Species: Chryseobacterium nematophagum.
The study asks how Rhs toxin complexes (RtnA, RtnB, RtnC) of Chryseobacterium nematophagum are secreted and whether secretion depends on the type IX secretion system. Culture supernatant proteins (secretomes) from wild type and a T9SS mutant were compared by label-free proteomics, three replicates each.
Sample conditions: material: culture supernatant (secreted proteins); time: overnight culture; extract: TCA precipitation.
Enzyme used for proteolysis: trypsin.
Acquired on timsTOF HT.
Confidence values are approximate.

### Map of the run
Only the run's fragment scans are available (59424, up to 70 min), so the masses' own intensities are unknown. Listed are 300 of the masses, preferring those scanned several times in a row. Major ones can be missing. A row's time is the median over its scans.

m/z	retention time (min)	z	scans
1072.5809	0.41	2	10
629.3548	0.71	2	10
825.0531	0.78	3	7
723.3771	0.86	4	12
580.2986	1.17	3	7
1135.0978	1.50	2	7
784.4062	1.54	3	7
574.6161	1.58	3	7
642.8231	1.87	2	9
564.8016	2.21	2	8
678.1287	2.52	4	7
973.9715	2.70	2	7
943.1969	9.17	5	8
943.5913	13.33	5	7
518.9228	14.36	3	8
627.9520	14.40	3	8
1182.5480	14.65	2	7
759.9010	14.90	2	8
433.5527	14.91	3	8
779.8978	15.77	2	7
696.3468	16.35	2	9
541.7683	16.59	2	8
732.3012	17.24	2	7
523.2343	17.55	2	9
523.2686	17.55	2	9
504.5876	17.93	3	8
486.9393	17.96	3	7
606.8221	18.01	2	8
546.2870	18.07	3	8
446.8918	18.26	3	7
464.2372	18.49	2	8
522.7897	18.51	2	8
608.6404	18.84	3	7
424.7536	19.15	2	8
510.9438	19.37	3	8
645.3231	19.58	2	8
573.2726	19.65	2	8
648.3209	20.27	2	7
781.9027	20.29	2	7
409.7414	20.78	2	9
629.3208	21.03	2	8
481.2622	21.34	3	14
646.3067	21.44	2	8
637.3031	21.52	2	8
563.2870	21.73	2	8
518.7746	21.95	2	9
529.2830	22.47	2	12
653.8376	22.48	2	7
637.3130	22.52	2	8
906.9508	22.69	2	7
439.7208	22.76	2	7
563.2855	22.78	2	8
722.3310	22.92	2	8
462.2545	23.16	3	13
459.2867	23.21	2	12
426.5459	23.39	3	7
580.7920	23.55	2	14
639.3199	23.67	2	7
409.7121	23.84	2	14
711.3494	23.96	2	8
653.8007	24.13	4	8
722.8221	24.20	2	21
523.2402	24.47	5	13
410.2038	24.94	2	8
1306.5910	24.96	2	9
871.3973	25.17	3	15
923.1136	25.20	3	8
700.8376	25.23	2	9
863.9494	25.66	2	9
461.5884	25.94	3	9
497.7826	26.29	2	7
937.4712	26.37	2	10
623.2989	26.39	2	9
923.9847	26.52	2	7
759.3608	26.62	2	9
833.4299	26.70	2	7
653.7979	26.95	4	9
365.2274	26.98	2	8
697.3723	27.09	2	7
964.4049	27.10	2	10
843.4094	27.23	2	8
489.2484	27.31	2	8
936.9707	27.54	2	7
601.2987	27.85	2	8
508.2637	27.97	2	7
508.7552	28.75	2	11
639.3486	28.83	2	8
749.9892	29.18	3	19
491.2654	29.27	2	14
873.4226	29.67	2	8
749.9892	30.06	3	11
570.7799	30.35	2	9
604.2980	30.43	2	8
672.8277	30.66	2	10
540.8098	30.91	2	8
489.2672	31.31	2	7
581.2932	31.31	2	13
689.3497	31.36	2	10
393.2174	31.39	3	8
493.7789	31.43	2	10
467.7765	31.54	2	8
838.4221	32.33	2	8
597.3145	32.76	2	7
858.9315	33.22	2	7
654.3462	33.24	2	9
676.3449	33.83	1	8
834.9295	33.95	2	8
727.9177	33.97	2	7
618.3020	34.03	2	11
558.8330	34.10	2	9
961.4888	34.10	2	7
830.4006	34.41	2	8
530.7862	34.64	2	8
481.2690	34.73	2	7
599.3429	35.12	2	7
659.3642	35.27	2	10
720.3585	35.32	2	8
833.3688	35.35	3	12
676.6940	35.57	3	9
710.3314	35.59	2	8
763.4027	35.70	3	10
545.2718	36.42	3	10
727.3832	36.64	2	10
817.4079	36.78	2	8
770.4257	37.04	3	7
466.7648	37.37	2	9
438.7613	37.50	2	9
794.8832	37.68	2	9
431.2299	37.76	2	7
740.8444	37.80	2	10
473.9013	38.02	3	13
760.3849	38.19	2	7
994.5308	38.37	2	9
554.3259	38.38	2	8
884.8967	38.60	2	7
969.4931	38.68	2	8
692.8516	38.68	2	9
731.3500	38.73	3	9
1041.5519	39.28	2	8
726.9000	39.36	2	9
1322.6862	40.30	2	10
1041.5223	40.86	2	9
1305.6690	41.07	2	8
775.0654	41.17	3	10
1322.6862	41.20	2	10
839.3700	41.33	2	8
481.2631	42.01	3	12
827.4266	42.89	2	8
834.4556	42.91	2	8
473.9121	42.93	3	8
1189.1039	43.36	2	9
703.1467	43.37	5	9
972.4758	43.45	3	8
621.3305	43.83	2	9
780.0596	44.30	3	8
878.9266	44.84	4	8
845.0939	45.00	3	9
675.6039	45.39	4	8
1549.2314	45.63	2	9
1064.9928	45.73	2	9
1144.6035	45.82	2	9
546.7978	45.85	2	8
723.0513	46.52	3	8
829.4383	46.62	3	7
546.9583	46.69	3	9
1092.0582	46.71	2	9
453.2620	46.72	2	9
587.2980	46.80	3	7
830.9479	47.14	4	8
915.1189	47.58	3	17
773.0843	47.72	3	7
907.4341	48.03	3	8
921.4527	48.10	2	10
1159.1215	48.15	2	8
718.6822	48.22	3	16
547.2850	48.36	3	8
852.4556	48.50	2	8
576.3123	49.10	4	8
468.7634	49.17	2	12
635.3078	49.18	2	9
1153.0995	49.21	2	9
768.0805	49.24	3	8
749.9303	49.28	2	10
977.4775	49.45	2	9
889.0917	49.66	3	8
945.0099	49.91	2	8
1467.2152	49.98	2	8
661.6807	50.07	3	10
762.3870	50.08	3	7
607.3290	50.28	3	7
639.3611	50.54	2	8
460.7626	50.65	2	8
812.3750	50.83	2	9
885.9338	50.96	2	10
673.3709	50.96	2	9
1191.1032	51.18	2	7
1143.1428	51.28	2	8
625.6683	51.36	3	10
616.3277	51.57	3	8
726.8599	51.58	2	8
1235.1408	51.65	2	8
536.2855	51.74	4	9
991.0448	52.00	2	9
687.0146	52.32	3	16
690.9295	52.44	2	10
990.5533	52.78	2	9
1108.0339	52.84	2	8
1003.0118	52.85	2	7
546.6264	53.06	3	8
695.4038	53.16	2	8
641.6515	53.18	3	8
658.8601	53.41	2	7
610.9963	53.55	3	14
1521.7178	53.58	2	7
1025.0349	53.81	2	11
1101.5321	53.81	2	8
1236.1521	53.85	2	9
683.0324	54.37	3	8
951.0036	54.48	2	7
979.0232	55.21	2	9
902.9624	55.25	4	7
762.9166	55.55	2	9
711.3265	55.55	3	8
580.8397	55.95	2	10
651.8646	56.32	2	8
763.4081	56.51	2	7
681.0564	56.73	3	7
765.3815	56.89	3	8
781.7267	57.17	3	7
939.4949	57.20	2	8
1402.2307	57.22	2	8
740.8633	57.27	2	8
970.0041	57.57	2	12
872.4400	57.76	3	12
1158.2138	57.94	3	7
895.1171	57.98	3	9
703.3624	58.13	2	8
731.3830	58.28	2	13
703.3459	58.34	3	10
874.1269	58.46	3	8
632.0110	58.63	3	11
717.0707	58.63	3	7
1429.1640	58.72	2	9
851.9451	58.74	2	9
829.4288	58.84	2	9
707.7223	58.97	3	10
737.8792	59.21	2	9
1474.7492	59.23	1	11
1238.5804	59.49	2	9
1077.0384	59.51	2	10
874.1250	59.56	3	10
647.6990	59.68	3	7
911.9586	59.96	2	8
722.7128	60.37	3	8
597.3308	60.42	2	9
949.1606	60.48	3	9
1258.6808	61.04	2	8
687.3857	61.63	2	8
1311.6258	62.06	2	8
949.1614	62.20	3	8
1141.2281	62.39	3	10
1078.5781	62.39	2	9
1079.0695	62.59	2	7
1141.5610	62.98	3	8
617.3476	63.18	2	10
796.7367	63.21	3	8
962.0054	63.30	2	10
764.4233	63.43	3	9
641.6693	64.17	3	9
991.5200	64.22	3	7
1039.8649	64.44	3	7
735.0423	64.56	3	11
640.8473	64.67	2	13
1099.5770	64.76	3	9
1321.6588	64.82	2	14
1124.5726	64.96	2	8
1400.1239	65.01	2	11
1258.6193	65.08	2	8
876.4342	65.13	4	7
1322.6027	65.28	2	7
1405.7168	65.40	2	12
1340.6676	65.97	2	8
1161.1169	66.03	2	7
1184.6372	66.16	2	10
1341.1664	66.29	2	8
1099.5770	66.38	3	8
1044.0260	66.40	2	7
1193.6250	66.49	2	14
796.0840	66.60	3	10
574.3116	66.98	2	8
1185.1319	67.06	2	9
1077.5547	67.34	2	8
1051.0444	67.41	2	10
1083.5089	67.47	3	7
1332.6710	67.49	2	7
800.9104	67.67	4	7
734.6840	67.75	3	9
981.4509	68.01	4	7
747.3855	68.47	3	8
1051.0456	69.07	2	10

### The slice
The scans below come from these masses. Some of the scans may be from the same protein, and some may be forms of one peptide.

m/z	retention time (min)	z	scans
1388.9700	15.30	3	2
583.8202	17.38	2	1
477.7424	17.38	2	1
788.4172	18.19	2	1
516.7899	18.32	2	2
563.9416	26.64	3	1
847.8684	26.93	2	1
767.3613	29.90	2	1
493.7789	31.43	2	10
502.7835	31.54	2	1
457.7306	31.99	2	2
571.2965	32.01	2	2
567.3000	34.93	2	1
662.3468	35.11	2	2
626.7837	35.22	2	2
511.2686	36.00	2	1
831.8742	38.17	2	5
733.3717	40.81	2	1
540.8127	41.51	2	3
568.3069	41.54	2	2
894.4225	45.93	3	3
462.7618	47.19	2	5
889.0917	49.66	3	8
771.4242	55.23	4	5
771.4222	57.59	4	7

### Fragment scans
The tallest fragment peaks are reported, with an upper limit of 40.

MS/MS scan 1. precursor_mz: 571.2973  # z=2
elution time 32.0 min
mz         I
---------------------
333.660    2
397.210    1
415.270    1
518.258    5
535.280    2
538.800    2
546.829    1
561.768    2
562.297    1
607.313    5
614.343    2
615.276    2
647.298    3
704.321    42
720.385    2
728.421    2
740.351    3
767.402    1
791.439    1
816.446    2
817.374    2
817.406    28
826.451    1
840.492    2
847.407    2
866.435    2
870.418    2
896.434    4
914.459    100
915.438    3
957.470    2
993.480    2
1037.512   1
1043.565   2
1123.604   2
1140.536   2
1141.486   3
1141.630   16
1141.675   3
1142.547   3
Peaks accounted for: y8+ = 914.459, y6+ = 704.321, y7+ = 817.406, b6-NH3+ = 607.313, y4+ = 518.258, y5+ = 647.298, parent-H2O++ = 562.297, int. PLGE = 397.210
Candidate: NIPLGEVEDR
Estimated probability: 0.99
From: Rhodanese-like domain-containing protein (D1632_14205, A0A3M7L805)

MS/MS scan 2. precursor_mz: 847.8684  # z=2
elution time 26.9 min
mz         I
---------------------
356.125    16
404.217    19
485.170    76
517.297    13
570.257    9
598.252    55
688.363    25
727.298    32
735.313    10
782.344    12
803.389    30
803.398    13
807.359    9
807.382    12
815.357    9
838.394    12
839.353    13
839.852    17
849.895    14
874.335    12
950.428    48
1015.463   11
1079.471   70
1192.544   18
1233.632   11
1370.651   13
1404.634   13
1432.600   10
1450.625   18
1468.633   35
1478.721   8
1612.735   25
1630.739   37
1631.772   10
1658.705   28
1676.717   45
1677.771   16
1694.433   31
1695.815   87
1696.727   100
Peaks accounted for: b4-H2O+ = 485.170, y10+ = 1079.471, b5-H2O+ = 598.252, y9+ = 950.428, y13+ = 1468.633, b6-H2O+ = 727.298, y8+ = 803.389, y7+ = 688.363, y4+ = 404.217, y13-H2O+ = 1450.625, y11+ = 1192.544, parent-NH3++ isotope = 839.852, b3-H2O+ = 356.125, y13-CH4SO+ = 1404.634, y5+ = 517.297, parent-NH3++ = 839.353, b7-H2O+ = 874.335
Candidate: EPM(ox)ELEM(ox)DGNIEGAK
Estimated probability: 0.99
From: Rhodanese-like domain-containing protein (D1632_14205, A0A3M7L805)

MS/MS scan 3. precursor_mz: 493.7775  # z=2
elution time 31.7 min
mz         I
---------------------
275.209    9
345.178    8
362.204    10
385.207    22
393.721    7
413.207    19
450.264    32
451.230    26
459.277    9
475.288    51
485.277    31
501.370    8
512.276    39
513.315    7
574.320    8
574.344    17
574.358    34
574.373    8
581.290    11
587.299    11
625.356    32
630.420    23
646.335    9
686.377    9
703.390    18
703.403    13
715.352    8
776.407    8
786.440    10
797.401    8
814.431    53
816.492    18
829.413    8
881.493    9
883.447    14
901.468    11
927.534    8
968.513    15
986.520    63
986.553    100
Peaks accounted for: parent+ = 986.553, y4+ = 475.288, b5+ = 512.276, y5+ = 574.358, b6+ = 625.356, y8++ = 450.264, y7-NH3++ = 385.207, b4+ = 413.207, y6+ = 703.403, y3+ = 362.204, y7+ = 786.440, y6-NH3+ = 686.377, y3-NH3+ = 345.178, y7++ = 393.721
Candidate: SLT(-h2o)EVLQSK
Estimated probability: 0.80
Could also be: S(-h2o)LTEVLQSK (confidence 0.10)
From: Rhodanese-like domain-containing protein (D1632_14205, A0A3M7L805)

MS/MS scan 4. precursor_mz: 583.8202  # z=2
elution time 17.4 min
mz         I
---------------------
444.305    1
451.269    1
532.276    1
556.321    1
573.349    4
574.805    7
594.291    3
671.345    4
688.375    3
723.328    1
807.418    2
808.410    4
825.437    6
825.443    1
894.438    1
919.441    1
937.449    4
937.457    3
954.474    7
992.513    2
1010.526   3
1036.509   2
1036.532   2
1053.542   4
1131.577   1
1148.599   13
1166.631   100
Peaks accounted for: parent+ = 1166.631, y7+ = 954.474, parent-H2O++ = 574.805, y6+ = 825.437, y5-NH3+ = 671.345, y4+ = 573.349, y8+ = 1053.542, y6-NH3+ = 808.410, y7-NH3+ = 937.449, y5+ = 688.375, b5+ = 594.291, b8+ = 992.513, y8-NH3+ = 1036.509, y6-H2O+ = 807.418, y3+ = 444.305, y4-NH3+ = 556.321, b6+ = 723.328
Candidate: IVEHDELRR
Estimated probability: 0.99
From: Acetyl-coenzyme A carboxylase carboxyl transferase subunit beta (accD, A0A3M7LE86)

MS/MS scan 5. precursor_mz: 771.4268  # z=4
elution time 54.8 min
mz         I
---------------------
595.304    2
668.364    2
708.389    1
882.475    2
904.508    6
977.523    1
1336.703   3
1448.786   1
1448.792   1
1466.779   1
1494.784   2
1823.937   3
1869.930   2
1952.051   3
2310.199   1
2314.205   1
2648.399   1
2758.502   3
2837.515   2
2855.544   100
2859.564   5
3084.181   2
Peaks accounted for: y24+ = 2855.544, y7+ = 904.508, y23+ = 2758.502, y4+ = 595.304, y24-H2O+ = 2837.515, y22+++ = 882.475, y5+ = 708.389
Candidate: NIPLGEVEDRKDEILSLEKPVIIFC(cam)R
Estimated probability: 0.60
From: Rhodanese-like domain-containing protein (D1632_14205, A0A3M7L805), if the peptide is right

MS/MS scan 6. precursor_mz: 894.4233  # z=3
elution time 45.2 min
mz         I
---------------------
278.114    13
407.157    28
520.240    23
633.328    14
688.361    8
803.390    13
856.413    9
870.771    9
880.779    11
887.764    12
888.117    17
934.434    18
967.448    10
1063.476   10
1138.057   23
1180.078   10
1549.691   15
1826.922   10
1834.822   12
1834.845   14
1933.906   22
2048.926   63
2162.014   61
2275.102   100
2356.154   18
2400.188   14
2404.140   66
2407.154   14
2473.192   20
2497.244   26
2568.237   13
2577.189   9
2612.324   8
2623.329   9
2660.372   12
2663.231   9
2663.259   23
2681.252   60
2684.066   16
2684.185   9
Peaks accounted for: y20+ = 2275.102, y21+ = 2404.140, y18+ = 2048.926, y19+ = 2162.014, parent+ = 2681.252, b3+ = 407.157, b4+ = 520.240, y20++ = 1138.057, y17+ = 1933.906, y9+ = 934.434, y14+ = 1549.691, b5+ = 633.328, b2+ = 278.114, y8+ = 803.390, y16+ = 1834.822, y17++ = 967.448, y10+ = 1063.476, y7+ = 688.361
Candidate: NYELIDVREPM(ox)ELEMDGNIEGAK
Estimated probability: 0.99
From: Rhodanese-like domain-containing protein (D1632_14205, A0A3M7L805)

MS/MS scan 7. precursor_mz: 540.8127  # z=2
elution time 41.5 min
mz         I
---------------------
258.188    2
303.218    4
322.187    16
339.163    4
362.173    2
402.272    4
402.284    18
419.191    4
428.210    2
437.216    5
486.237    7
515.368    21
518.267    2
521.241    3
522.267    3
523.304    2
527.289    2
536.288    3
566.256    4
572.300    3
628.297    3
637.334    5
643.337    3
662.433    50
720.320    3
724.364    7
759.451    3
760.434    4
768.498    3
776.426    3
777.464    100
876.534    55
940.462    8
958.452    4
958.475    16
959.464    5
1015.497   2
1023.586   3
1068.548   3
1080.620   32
Peaks accounted for: y6+ = 777.464, y7+ = 876.534, y5+ = 662.433, parent+ = 1080.620, y4+ = 515.368, y3+ = 402.284, b5+ = 566.256, y6-NH3+ = 760.434, y2+ = 303.218, b4+ = 419.191, y8+ = 1023.586, y6-H2O+ = 759.451, int. FVD = 362.173, y4++ = 258.188
Candidate: GFVDFIVKR
Estimated probability: 0.99
From: Acetyl-coenzyme A carboxylase carboxyl transferase subunit beta (accD, A0A3M7LE86)

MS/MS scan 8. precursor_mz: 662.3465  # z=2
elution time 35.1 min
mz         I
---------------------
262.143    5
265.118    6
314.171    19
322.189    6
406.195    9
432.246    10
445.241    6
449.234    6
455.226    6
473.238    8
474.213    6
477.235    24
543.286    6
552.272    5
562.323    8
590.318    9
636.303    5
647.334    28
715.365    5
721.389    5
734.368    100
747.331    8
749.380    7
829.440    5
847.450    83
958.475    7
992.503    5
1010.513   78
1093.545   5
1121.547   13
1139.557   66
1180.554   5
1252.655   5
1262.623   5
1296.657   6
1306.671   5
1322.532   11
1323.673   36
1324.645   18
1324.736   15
Peaks accounted for: y7+ = 734.368, y8+ = 847.450, y9+ = 1010.513, y10+ = 1139.557, parent+ = 1323.673, y6+ = 647.334, b4+ = 477.235, b3+ = 314.171, y10-H2O+ = 1121.547, y4+ = 432.246, b5+ = 590.318, int. LEY = 406.195, a5+ = 562.323, y9-H2O+ = 992.503, y2+ = 262.143, y8-H2O+ = 829.440
Candidate: ALEYLSSQGLKD
Estimated probability: 0.99
From: Rhodanese-like domain-containing protein (D1632_14205, A0A3M7L805)

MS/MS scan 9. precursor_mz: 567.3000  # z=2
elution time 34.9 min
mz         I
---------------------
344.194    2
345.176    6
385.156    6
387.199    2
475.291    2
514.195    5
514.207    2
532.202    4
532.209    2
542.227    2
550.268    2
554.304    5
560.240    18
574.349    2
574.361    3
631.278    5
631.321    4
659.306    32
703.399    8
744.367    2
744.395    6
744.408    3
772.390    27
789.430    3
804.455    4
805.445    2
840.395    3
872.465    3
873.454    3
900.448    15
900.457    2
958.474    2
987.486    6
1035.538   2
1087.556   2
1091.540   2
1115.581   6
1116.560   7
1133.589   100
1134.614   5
Peaks accounted for: parent+ = 1133.589, b6+ = 659.306, b7+ = 772.390, b5+ = 560.240, b8+ = 900.448, y6+ = 703.399, a7+ = 744.395, b9+ = 987.486, y3-NH3+ = 345.176, y7+ = 804.455, y5+ = 574.361, y3-H2O+ = 344.194, y4+ = 475.291, b5-H2O+ = 542.227
Candidate: M(ox)S(-h2o)LTEVLQSK
Estimated probability: 0.80
Could also be: M(ox)SLT(-h2o)EVLQSK (confidence 0.10)
From: Rhodanese-like domain-containing protein (D1632_14205, A0A3M7L805)

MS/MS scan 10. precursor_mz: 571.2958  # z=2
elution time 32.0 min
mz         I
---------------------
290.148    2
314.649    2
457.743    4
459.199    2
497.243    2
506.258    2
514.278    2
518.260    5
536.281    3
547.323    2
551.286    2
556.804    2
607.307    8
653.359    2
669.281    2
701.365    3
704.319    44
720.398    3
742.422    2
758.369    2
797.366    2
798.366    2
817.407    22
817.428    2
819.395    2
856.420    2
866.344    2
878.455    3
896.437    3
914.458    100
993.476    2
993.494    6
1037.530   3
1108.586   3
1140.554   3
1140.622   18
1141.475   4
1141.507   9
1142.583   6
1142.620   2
Same precursor as scan 1 and at about the same time. Shared peaks include scan 1's y4+, y6+, y7+ and y8+.
Peaks accounted for: y8+ = 914.458, y6+ = 704.319, y7+ = 817.407, b6-NH3+ = 607.307, y4+ = 518.260, y2+ = 290.148, y9++ = 514.278
Candidate: NIPLGEVEDR
Estimated probability: 0.99
From: Rhodanese-like domain-containing protein (D1632_14205, A0A3M7L805)

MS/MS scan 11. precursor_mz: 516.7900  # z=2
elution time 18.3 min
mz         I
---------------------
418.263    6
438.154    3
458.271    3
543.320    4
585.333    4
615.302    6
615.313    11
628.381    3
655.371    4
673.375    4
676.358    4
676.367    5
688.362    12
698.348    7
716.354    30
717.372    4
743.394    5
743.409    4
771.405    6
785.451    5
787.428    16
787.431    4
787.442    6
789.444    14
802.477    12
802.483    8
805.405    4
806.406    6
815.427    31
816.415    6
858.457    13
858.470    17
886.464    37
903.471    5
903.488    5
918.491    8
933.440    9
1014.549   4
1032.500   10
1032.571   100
Peaks accounted for: parent+ = 1032.571, b8+ = 886.464, b7+ = 815.427, b6+ = 716.354, a8+ = 858.470, a6+ = 688.362, y7+ = 802.477, b5+ = 615.313, b6-H2O+ = 698.348, y4+ = 418.263, y7-NH3+ = 785.451, a7+ = 787.431
Candidate: TEIRDTVAK
Estimated probability: 0.99
From: Acetyl-coenzyme A carboxylase carboxyl transferase subunit beta (accD, A0A3M7LE86)

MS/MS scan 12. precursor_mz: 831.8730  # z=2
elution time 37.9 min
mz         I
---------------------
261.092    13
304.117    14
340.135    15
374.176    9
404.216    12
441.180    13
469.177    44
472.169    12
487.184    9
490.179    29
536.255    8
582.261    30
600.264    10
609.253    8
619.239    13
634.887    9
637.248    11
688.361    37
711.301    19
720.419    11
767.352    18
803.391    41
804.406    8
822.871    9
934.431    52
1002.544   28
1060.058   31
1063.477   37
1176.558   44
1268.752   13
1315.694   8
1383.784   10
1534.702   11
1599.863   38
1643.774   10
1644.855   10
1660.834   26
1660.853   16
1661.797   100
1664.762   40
Relative to scan 2, this peptide measures about 31.99 Da lighter. Shared peaks include that scan's y4+, y7+ and y8+.
Peaks accounted for: y9+ = 934.431, b4-H2O+ = 469.177, y11+ = 1176.558, y8+ = 803.391, y10+ = 1063.477, y7+ = 688.361, b5-H2O+ = 582.261, b6-H2O+ = 711.301, y14++ = 767.352, b3-H2O+ = 340.135, int. ME = 261.092, y4+ = 404.216, b5+ = 600.264, int. MEL = 374.176, b4+ = 487.184, parent-H2O++ = 822.871
Candidate: EPMELEMDGNIEGAK
Estimated probability: 0.99
From: Rhodanese-like domain-containing protein (D1632_14205, A0A3M7L805)

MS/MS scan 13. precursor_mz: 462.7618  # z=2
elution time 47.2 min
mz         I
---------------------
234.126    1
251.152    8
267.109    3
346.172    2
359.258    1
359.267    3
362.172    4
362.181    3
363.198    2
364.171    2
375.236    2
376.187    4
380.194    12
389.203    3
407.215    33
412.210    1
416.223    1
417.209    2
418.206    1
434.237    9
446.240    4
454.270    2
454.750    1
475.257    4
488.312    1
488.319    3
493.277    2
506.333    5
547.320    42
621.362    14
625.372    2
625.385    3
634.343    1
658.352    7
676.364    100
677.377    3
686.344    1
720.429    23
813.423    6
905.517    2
Relative to scan 7, this peptide measures about 156.10 Da lighter. Shifted by that mass: scan 7's y4+ to 359.267 (y3+ here), y5+ to 506.333 (y4+ here), y6+ to 621.362 (y5+ here), y7+ to 720.429 (y6+ here).
Peaks accounted for: y6+ = 720.429, y5+ = 621.362, y4+ = 506.333, y3+ = 359.267, y4-H2O+ = 488.319
Candidate: GFVDFIVK
Estimated probability: 0.90
From: Acetyl-coenzyme A carboxylase carboxyl transferase subunit beta (accD, A0A3M7LE86)

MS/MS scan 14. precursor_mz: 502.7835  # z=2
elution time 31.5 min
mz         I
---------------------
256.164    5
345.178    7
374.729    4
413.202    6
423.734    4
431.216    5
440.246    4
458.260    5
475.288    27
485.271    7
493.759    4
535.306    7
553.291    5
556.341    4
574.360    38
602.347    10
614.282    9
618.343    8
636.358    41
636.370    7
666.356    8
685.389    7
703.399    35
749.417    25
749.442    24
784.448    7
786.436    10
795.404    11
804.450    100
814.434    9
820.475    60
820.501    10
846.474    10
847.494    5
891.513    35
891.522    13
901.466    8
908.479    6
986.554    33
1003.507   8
Peaks accounted for: y7+ = 804.450, y5+ = 574.360, y6+ = 703.399, y4+ = 475.288, y7-H2O+ = 786.436, y6-H2O+ = 685.389, y3-NH3+ = 345.178, b4-H2O+ = 413.202, y4-NH3+ = 458.260, b4+ = 431.216, y5-H2O+ = 556.341
Candidate: SLTEVLQSK
Estimated probability: 0.90
From: Rhodanese-like domain-containing protein (D1632_14205, A0A3M7L805)

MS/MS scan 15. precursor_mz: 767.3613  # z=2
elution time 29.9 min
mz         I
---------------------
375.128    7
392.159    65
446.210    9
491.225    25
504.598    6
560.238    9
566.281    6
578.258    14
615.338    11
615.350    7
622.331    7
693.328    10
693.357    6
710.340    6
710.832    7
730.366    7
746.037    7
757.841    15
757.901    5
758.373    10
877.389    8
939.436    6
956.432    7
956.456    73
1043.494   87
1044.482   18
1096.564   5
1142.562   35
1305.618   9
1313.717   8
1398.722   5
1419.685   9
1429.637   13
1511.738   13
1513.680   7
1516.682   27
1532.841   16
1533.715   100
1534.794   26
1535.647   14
Peaks accounted for: parent+ = 1533.715, y9+ = 1043.494, y8+ = 956.456, b3+ = 392.159, y10+ = 1142.562, b4+ = 491.225, b5+ = 578.258, y5+ = 615.338, y12+ = 1419.685, y11+ = 1305.618, y6+ = 730.366, b3-NH3+ = 375.128, y8-NH3+ = 939.436, y12++ = 710.340
Candidate: NNYVSPEDGFHVR
Estimated probability: 0.99
From: Acetyl-coenzyme A carboxylase carboxyl transferase subunit beta (accD, A0A3M7LE86)

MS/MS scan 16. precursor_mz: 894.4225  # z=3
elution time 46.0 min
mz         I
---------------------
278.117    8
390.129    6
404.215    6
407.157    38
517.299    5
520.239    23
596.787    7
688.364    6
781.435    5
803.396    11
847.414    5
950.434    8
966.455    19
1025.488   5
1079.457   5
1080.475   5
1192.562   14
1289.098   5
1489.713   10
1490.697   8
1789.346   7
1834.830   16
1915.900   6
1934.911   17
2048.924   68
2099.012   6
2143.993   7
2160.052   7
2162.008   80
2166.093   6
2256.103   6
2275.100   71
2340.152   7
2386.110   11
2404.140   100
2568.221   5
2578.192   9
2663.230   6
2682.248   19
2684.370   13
Same precursor as scan 6. A modification may sit on another residue here, which would move the fragments between the two sites. Shared peaks include scan 6's b4+, y7+, y8+, y16+, y18+, y19+, y20+ and y21+.
Peaks accounted for: y21+ = 2404.140, y19+ = 2162.008, y20+ = 2275.100, y18+ = 2048.924, b3+ = 407.157, b4+ = 520.239, y16+ = 1834.830, y11+ = 1192.562, y8+ = 803.396, y21-H2O+ = 2386.110, b12+ = 1489.713, y9+ = 950.434, b2+ = 278.117, y11++ = 596.787, y19-H2O+ = 2143.993, y21-CH4SO+ = 2340.152, y7+ = 688.364, b3-NH3+ = 390.129, y4+ = 404.215, y17-H2O+ = 1915.900, y5+ = 517.299, b7+ = 847.414, y10+ = 1079.457
Candidate: NYELIDVREPMELEM(ox)DGNIEGAK
Estimated probability: 0.99
From: Rhodanese-like domain-containing protein (D1632_14205, A0A3M7L805)

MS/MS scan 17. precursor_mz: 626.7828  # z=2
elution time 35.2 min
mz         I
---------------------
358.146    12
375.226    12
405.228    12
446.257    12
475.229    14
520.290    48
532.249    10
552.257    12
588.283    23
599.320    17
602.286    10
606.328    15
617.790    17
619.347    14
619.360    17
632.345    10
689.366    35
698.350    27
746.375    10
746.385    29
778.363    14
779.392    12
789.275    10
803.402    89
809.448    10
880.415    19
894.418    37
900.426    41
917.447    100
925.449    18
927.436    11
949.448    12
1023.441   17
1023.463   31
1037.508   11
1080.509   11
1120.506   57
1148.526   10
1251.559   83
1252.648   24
Peaks accounted for: y9+ = 917.447, y8+ = 803.402, y11-NH3+ = 1120.506, y9-NH3+ = 900.426, y6+ = 689.366, y7+ = 746.385, y4+ = 446.257, y3+ = 375.226, y10+ = 1080.509, y5+ = 632.345, y10-NH3++ = 532.249
Candidate: DGYNGGGWADLK
Estimated probability: 0.99
From: Rhodanese-like domain-containing protein (D1632_14205, A0A3M7L805)

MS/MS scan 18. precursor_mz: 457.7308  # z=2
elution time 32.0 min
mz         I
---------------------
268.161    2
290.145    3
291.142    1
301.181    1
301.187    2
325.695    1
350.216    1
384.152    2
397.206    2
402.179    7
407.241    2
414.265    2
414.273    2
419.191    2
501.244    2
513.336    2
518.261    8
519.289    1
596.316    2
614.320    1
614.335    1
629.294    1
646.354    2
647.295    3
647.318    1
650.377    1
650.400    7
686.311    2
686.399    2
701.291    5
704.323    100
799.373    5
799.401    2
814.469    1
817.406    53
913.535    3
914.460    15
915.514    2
Relative to scan 10, the neutral mass is about 227.13 Da lighter. Shared peaks include scan 10's y2+, y4+, y6+ and y7+.
Peaks accounted for: y6+ = 704.323, y7+ = 817.406, parent+ = 914.460, y4+ = 518.261, y5+ = 647.295, y2+ = 290.145, b4+ = 397.206, y7-H2O+ = 799.401, y6-H2O+ = 686.311, y3+ = 419.191, b3+ = 268.161, y5-H2O+ = 629.294
Candidate: PLGEVEDR
Estimated probability: 0.99
From: Rhodanese-like domain-containing protein (D1632_14205, A0A3M7L805)

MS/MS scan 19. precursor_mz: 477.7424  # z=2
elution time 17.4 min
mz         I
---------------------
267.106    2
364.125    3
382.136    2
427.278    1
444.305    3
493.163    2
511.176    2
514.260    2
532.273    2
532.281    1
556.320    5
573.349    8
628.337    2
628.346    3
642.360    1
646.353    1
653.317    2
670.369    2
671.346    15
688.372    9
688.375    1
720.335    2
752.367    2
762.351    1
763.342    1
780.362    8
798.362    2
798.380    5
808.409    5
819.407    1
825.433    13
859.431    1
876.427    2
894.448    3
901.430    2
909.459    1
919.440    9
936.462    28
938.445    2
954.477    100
Relative to scan 4, the neutral mass is about 212.16 Da lighter. Recurring here: that scan's y3+, y4+, y5+ and y6+. Shifted by that mass: scan 4's b5+ to 382.136 (b3+ here), b6+ to 511.176 (b4+ here), b8+ to 780.362 (b6+ here).
Peaks accounted for: parent+ = 954.477, y5-NH3+ = 671.346, y6+ = 825.433, b6+ = 780.362, y4+ = 573.349, y4-NH3+ = 556.320, y6-NH3+ = 808.409, y3+ = 444.305, b3-H2O+ = 364.125, a6+ = 752.367, b3+ = 382.136, b4+ = 511.176, b2+ = 267.106, b4-H2O+ = 493.163, y5-H2O+ = 670.369, int. DELR = 514.260, y5+ = 688.375, y3-NH3+ = 427.278, b6-H2O+ = 762.351, b6-NH3+ = 763.342
Candidate: EHDELRR
Estimated probability: 0.99
From: Acetyl-coenzyme A carboxylase carboxyl transferase subunit beta (accD, A0A3M7LE86)

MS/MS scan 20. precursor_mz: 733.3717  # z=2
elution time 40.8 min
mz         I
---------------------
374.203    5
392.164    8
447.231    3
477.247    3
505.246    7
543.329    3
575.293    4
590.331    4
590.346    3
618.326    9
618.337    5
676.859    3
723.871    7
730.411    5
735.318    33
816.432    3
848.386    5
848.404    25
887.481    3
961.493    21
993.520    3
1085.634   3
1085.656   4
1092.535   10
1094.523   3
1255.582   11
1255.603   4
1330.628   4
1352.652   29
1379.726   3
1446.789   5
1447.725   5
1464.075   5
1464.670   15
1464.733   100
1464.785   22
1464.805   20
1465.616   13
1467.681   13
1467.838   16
Peaks accounted for: y7+ = 735.318, y12+ = 1352.652, y8+ = 848.404, y9+ = 961.493, y11+ = 1255.582, y10+ = 1092.535, int. PYM = 392.164, b4+ = 505.246, b3+ = 374.203, b5+ = 618.337, y6+ = 575.293, y5+ = 447.231
Candidate: LPYMIIC(cam)QSGGAR
Estimated probability: 0.99
From: Acetyl-coenzyme A carboxylase carboxyl transferase subunit beta (accD, A0A3M7LE86)

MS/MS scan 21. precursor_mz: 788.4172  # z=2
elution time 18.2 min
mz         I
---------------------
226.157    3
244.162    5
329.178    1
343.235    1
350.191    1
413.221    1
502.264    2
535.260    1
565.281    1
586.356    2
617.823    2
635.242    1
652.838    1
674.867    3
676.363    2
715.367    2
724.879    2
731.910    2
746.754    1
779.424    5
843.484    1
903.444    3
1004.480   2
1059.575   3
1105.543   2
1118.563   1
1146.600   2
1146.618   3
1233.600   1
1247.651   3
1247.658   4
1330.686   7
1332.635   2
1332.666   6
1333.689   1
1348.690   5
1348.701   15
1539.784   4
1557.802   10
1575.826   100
Peaks accounted for: parent+ = 1575.826, y12-H2O+ = 1330.686, b12+ = 1332.666, parent-H2O++ = 779.424, y12+ = 1348.690, y2+ = 244.162, y2-H2O+ = 226.157, y11+ = 1247.651, y9+ = 1059.575, y10+ = 1146.600, y5+ = 586.356, b13++ = 715.367, b11+ = 1233.600, y3+ = 343.235, b3+ = 329.178, y10-NH3++ = 565.281, b10+ = 1118.563, y7+ = 843.484
Candidate: NITTSTDEKKDVPK
Estimated probability: 0.99
From: Acetyl-coenzyme A carboxylase carboxyl transferase subunit beta (accD, A0A3M7LE86)

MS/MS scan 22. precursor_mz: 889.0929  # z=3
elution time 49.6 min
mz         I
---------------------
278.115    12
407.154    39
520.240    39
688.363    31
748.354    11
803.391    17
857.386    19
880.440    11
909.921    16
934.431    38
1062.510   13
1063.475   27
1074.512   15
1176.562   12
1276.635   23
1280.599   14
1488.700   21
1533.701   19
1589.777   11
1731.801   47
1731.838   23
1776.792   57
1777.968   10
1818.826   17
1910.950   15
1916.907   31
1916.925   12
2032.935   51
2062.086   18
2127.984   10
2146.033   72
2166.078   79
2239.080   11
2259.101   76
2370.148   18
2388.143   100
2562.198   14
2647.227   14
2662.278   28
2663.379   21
Relative to scan 16, the neutral mass is about 15.99 Da lighter. Recurring here: that scan's b2+, b3+, b4+, y7+ and y8+. Moved by the same mass: that scan's y9+ to 934.431, y10+ to 1063.475, y11+ to 1176.562, y16+ to 1818.826, y18+ to 2032.935.
Peaks accounted for: y21+ = 2388.143, y20+ = 2259.101, y19+ = 2146.033, y18+ = 2032.935, b3+ = 407.154, b4+ = 520.240, y9+ = 934.431, y7+ = 688.363, y10+ = 1063.475, b14+ = 1731.838, y14+ = 1533.701, y21-H2O+ = 2370.148, y16+ = 1818.826, y8+ = 803.391, y16++ = 909.921, b2+ = 278.115, y11+ = 1176.562, b6+ = 748.354, y19-H2O+ = 2127.984
Candidate: NYELIDVREPMELEMDGNIEGAK
Estimated probability: 0.99
From: Rhodanese-like domain-containing protein (D1632_14205, A0A3M7L805)

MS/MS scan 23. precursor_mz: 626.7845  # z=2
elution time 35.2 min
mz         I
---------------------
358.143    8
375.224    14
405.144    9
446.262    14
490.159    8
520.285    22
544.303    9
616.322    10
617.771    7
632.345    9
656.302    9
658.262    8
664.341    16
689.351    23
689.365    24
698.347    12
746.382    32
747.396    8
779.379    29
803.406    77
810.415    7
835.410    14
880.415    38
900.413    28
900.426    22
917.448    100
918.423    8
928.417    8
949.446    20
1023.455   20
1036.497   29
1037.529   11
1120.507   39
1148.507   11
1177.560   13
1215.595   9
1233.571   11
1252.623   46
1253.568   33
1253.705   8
Same precursor as scan 17 and at about the same time. The peaks in common include that scan's y3+, y4+, y5+, y6+, y7+, y8+ and y9+.
Peaks accounted for: y9+ = 917.448, y8+ = 803.406, y11-NH3+ = 1120.507, y7+ = 746.382, y6+ = 689.365, y9-NH3+ = 900.426, y3+ = 375.224, y4+ = 446.262, y5+ = 632.345, b5-NH3+ = 490.159, parent-H2O++ = 617.771
Candidate: DGYNGGGWADLK
Estimated probability: 0.99
From: Rhodanese-like domain-containing protein (D1632_14205, A0A3M7L805)

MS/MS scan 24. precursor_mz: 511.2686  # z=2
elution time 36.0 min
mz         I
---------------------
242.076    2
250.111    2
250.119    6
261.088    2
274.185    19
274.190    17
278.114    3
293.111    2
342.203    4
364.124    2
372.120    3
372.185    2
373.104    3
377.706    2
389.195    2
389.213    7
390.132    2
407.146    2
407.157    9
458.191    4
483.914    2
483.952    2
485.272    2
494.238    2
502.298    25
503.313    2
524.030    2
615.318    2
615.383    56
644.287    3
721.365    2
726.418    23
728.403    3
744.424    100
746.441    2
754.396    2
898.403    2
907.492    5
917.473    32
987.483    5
Relative to scan 22, the neutral mass is about 1643.73 Da lighter. The peaks in common include scan 22's b2+ and b3+. Moved by the same mass: scan 22's y19+ to 502.298 (y4+ here), y21+ to 744.424 (y6+ here).
Peaks accounted for: y6+ = 744.424, y5+ = 615.383, y4+ = 502.298, y6-H2O+ = 726.418, y2+ = 274.185, b3+ = 407.157, y3+ = 389.213, a2+ = 250.119, y7+ = 907.492, int. LID = 342.203, b2+ = 278.114, y3-NH3+ = 372.185, b3-NH3+ = 390.132, b5-H2O+ = 615.318, y4-NH3+ = 485.272, int. YE = 293.111, b2-NH3+ = 261.088
Candidate: NYELIDVR
Estimated probability: 0.99
From: Rhodanese-like domain-containing protein (D1632_14205, A0A3M7L805)

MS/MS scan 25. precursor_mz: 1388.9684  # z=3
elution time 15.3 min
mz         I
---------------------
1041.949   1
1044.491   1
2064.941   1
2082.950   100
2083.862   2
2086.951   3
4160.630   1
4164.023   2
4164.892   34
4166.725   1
Peaks accounted for: b17+ = 2082.950, parent+ = 4164.892, b17-H2O+ = 2064.941
Candidate: C(cam)QKVFMLLEQSGC(cam)EPQFLFENDFEYYIEGALTMK
Estimated probability: 0.60
From: TraG family conjugative transposon ATPase (traG, A0A3M7TGQ9), if the peptide is right

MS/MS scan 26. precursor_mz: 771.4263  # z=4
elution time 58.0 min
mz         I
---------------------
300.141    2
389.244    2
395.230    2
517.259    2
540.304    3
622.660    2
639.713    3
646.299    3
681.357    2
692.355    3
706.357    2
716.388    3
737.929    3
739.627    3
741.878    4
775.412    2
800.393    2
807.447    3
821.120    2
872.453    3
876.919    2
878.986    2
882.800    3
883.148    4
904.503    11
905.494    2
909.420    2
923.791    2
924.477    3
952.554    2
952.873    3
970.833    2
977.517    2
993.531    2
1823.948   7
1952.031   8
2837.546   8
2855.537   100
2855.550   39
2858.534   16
Peaks accounted for: y24+ = 2855.537, y7+ = 904.503, y24-H2O+ = 2837.546, y12++ = 737.929, y6+ = 807.447
Candidate: NIPLGEVEDRKDEILSLEKPVIIFC(cam)R
Estimated probability: 0.60
From: Rhodanese-like domain-containing protein (D1632_14205, A0A3M7L805), if the peptide is right

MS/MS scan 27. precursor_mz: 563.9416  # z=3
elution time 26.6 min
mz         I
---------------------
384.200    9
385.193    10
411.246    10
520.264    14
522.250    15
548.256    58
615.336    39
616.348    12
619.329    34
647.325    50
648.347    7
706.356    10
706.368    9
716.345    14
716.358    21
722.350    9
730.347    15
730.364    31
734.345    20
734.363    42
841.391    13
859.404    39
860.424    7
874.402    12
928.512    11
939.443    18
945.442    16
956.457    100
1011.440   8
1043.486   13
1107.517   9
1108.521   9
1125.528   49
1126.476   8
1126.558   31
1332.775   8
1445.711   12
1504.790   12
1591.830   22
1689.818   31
Compared with scan 15, the neutral mass is about 156.09 Da heavier. The peaks in common include scan 15's y5+, y6+, y8+ and y9+. Moved by the same mass: scan 15's b3+ to 548.256 (b4+ here), b4+ to 647.325 (b5+ here), b5+ to 734.363 (b6+ here).
Peaks accounted for: y8+ = 956.457, b4+ = 548.256, b5+ = 647.325, y10-NH3+ = 1125.528, b6+ = 734.363, y7+ = 859.404, y5+ = 615.336, a5+ = 619.329, y6+ = 730.364, y9++ = 522.250, a4+ = 520.264, b6-H2O+ = 716.345, y9+ = 1043.486, y7-H2O+ = 841.391, b3+ = 385.193, y3+ = 411.246, int. FHV = 384.200
Candidate: RNNYVSPEDGFHVR
Estimated probability: 0.99
From: Acetyl-coenzyme A carboxylase carboxyl transferase subunit beta (accD, A0A3M7LE86)

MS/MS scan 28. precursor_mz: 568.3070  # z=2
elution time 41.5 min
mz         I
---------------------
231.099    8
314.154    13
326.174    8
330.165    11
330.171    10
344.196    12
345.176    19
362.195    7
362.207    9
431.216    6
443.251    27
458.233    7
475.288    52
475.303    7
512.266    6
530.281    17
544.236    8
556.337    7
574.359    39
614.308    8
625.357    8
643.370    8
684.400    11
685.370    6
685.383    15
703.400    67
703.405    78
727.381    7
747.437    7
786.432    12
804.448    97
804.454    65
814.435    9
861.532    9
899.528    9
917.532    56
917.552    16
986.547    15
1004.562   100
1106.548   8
Against scan 14, this peptide measures about 131.05 Da heavier. Recurring here: that scan's y4+, y5+, y6+ and y7+.
Peaks accounted for: y9+ = 1004.562, y7+ = 804.448, y6+ = 703.400, y8+ = 917.532, y4+ = 475.288, y5+ = 574.359, int. LTEV = 443.251, y3-NH3+ = 345.176, y9-H2O+ = 986.547, y6-H2O+ = 685.383, b3-H2O+ = 314.154, y7-H2O+ = 786.432, y3-H2O+ = 344.196, int. TEV = 330.165, y3+ = 362.207, y8-H2O+ = 899.528, int. TE = 231.099, int. SLTE = 431.216
Candidate: MSLTEVLQSK
Estimated probability: 0.99
From: Rhodanese-like domain-containing protein (D1632_14205, A0A3M7L805)

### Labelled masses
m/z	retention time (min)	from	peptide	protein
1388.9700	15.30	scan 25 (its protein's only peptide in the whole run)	C(cam)QKVFMLLEQSGC(cam)EPQFLFENDFEYYIEGALTMK (uncertain)	traG, if the peptide is right (rests on one peptide)
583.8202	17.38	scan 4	IVEHDELRR	accD
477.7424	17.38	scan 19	EHDELRR	accD
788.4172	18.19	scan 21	NITTSTDEKKDVPK	accD
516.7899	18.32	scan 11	TEIRDTVAK	accD
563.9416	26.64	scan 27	RNNYVSPEDGFHVR	accD
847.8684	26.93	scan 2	EPM(ox)ELEM(ox)DGNIEGAK	Rhodanese-like domain-containing protein (A0A3M7L805)
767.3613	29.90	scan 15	NNYVSPEDGFHVR	accD
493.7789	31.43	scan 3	SLT(-h2o)EVLQSK (site uncertain)	Rhodanese-like domain-containing protein (A0A3M7L805)
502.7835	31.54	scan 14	SLTEVLQSK	Rhodanese-like domain-containing protein (A0A3M7L805)
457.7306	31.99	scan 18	PLGEVEDR	Rhodanese-like domain-containing protein (A0A3M7L805)
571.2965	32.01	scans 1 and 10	NIPLGEVEDR	Rhodanese-like domain-containing protein (A0A3M7L805)
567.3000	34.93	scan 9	M(ox)S(-h2o)LTEVLQSK (site uncertain)	Rhodanese-like domain-containing protein (A0A3M7L805)
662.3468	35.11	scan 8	ALEYLSSQGLKD	Rhodanese-like domain-containing protein (A0A3M7L805)
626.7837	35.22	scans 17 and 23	DGYNGGGWADLK	Rhodanese-like domain-containing protein (A0A3M7L805)
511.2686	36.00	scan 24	NYELIDVR	Rhodanese-like domain-containing protein (A0A3M7L805)
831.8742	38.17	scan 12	EPMELEMDGNIEGAK	Rhodanese-like domain-containing protein (A0A3M7L805)
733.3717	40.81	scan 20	LPYMIIC(cam)QSGGAR	accD
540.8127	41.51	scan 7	GFVDFIVKR	accD
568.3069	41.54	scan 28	MSLTEVLQSK	Rhodanese-like domain-containing protein (A0A3M7L805)
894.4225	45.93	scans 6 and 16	NYELIDVREPMELEM(ox)DGNIEGAK	Rhodanese-like domain-containing protein (A0A3M7L805)
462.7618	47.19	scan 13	GFVDFIVK	accD
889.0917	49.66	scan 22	NYELIDVREPMELEMDGNIEGAK	Rhodanese-like domain-containing protein (A0A3M7L805)
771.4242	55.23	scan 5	NIPLGEVEDRKDEILSLEKPVIIFC(cam)R (uncertain)	Rhodanese-like domain-containing protein (A0A3M7L805), if the peptide is right
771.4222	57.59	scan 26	NIPLGEVEDRKDEILSLEKPVIIFC(cam)R (uncertain)	Rhodanese-like domain-containing protein (A0A3M7L805), if the peptide is right

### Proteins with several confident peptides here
- Scans 1, 2, 3, 6, 8, 9, 10, 12, 14, 16, 17, 18, 22, 23, 24 and 28: 9 peptides of Rhodanese-like domain-containing protein (D1632_14205, A0A3M7L805). These scans cover residues 1-43 and 67-89 of its 99 residues. Scans 5 and 26 may belong here too.
- Scans 4, 7, 11, 13, 15, 19, 20, 21 and 27: 9 peptides of Acetyl-coenzyme A carboxylase carboxyl transferase subunit beta (accD, A0A3M7LE86). These scans cover residues 12-25, 36-57, 157-169 and 258-275 of its 284 residues.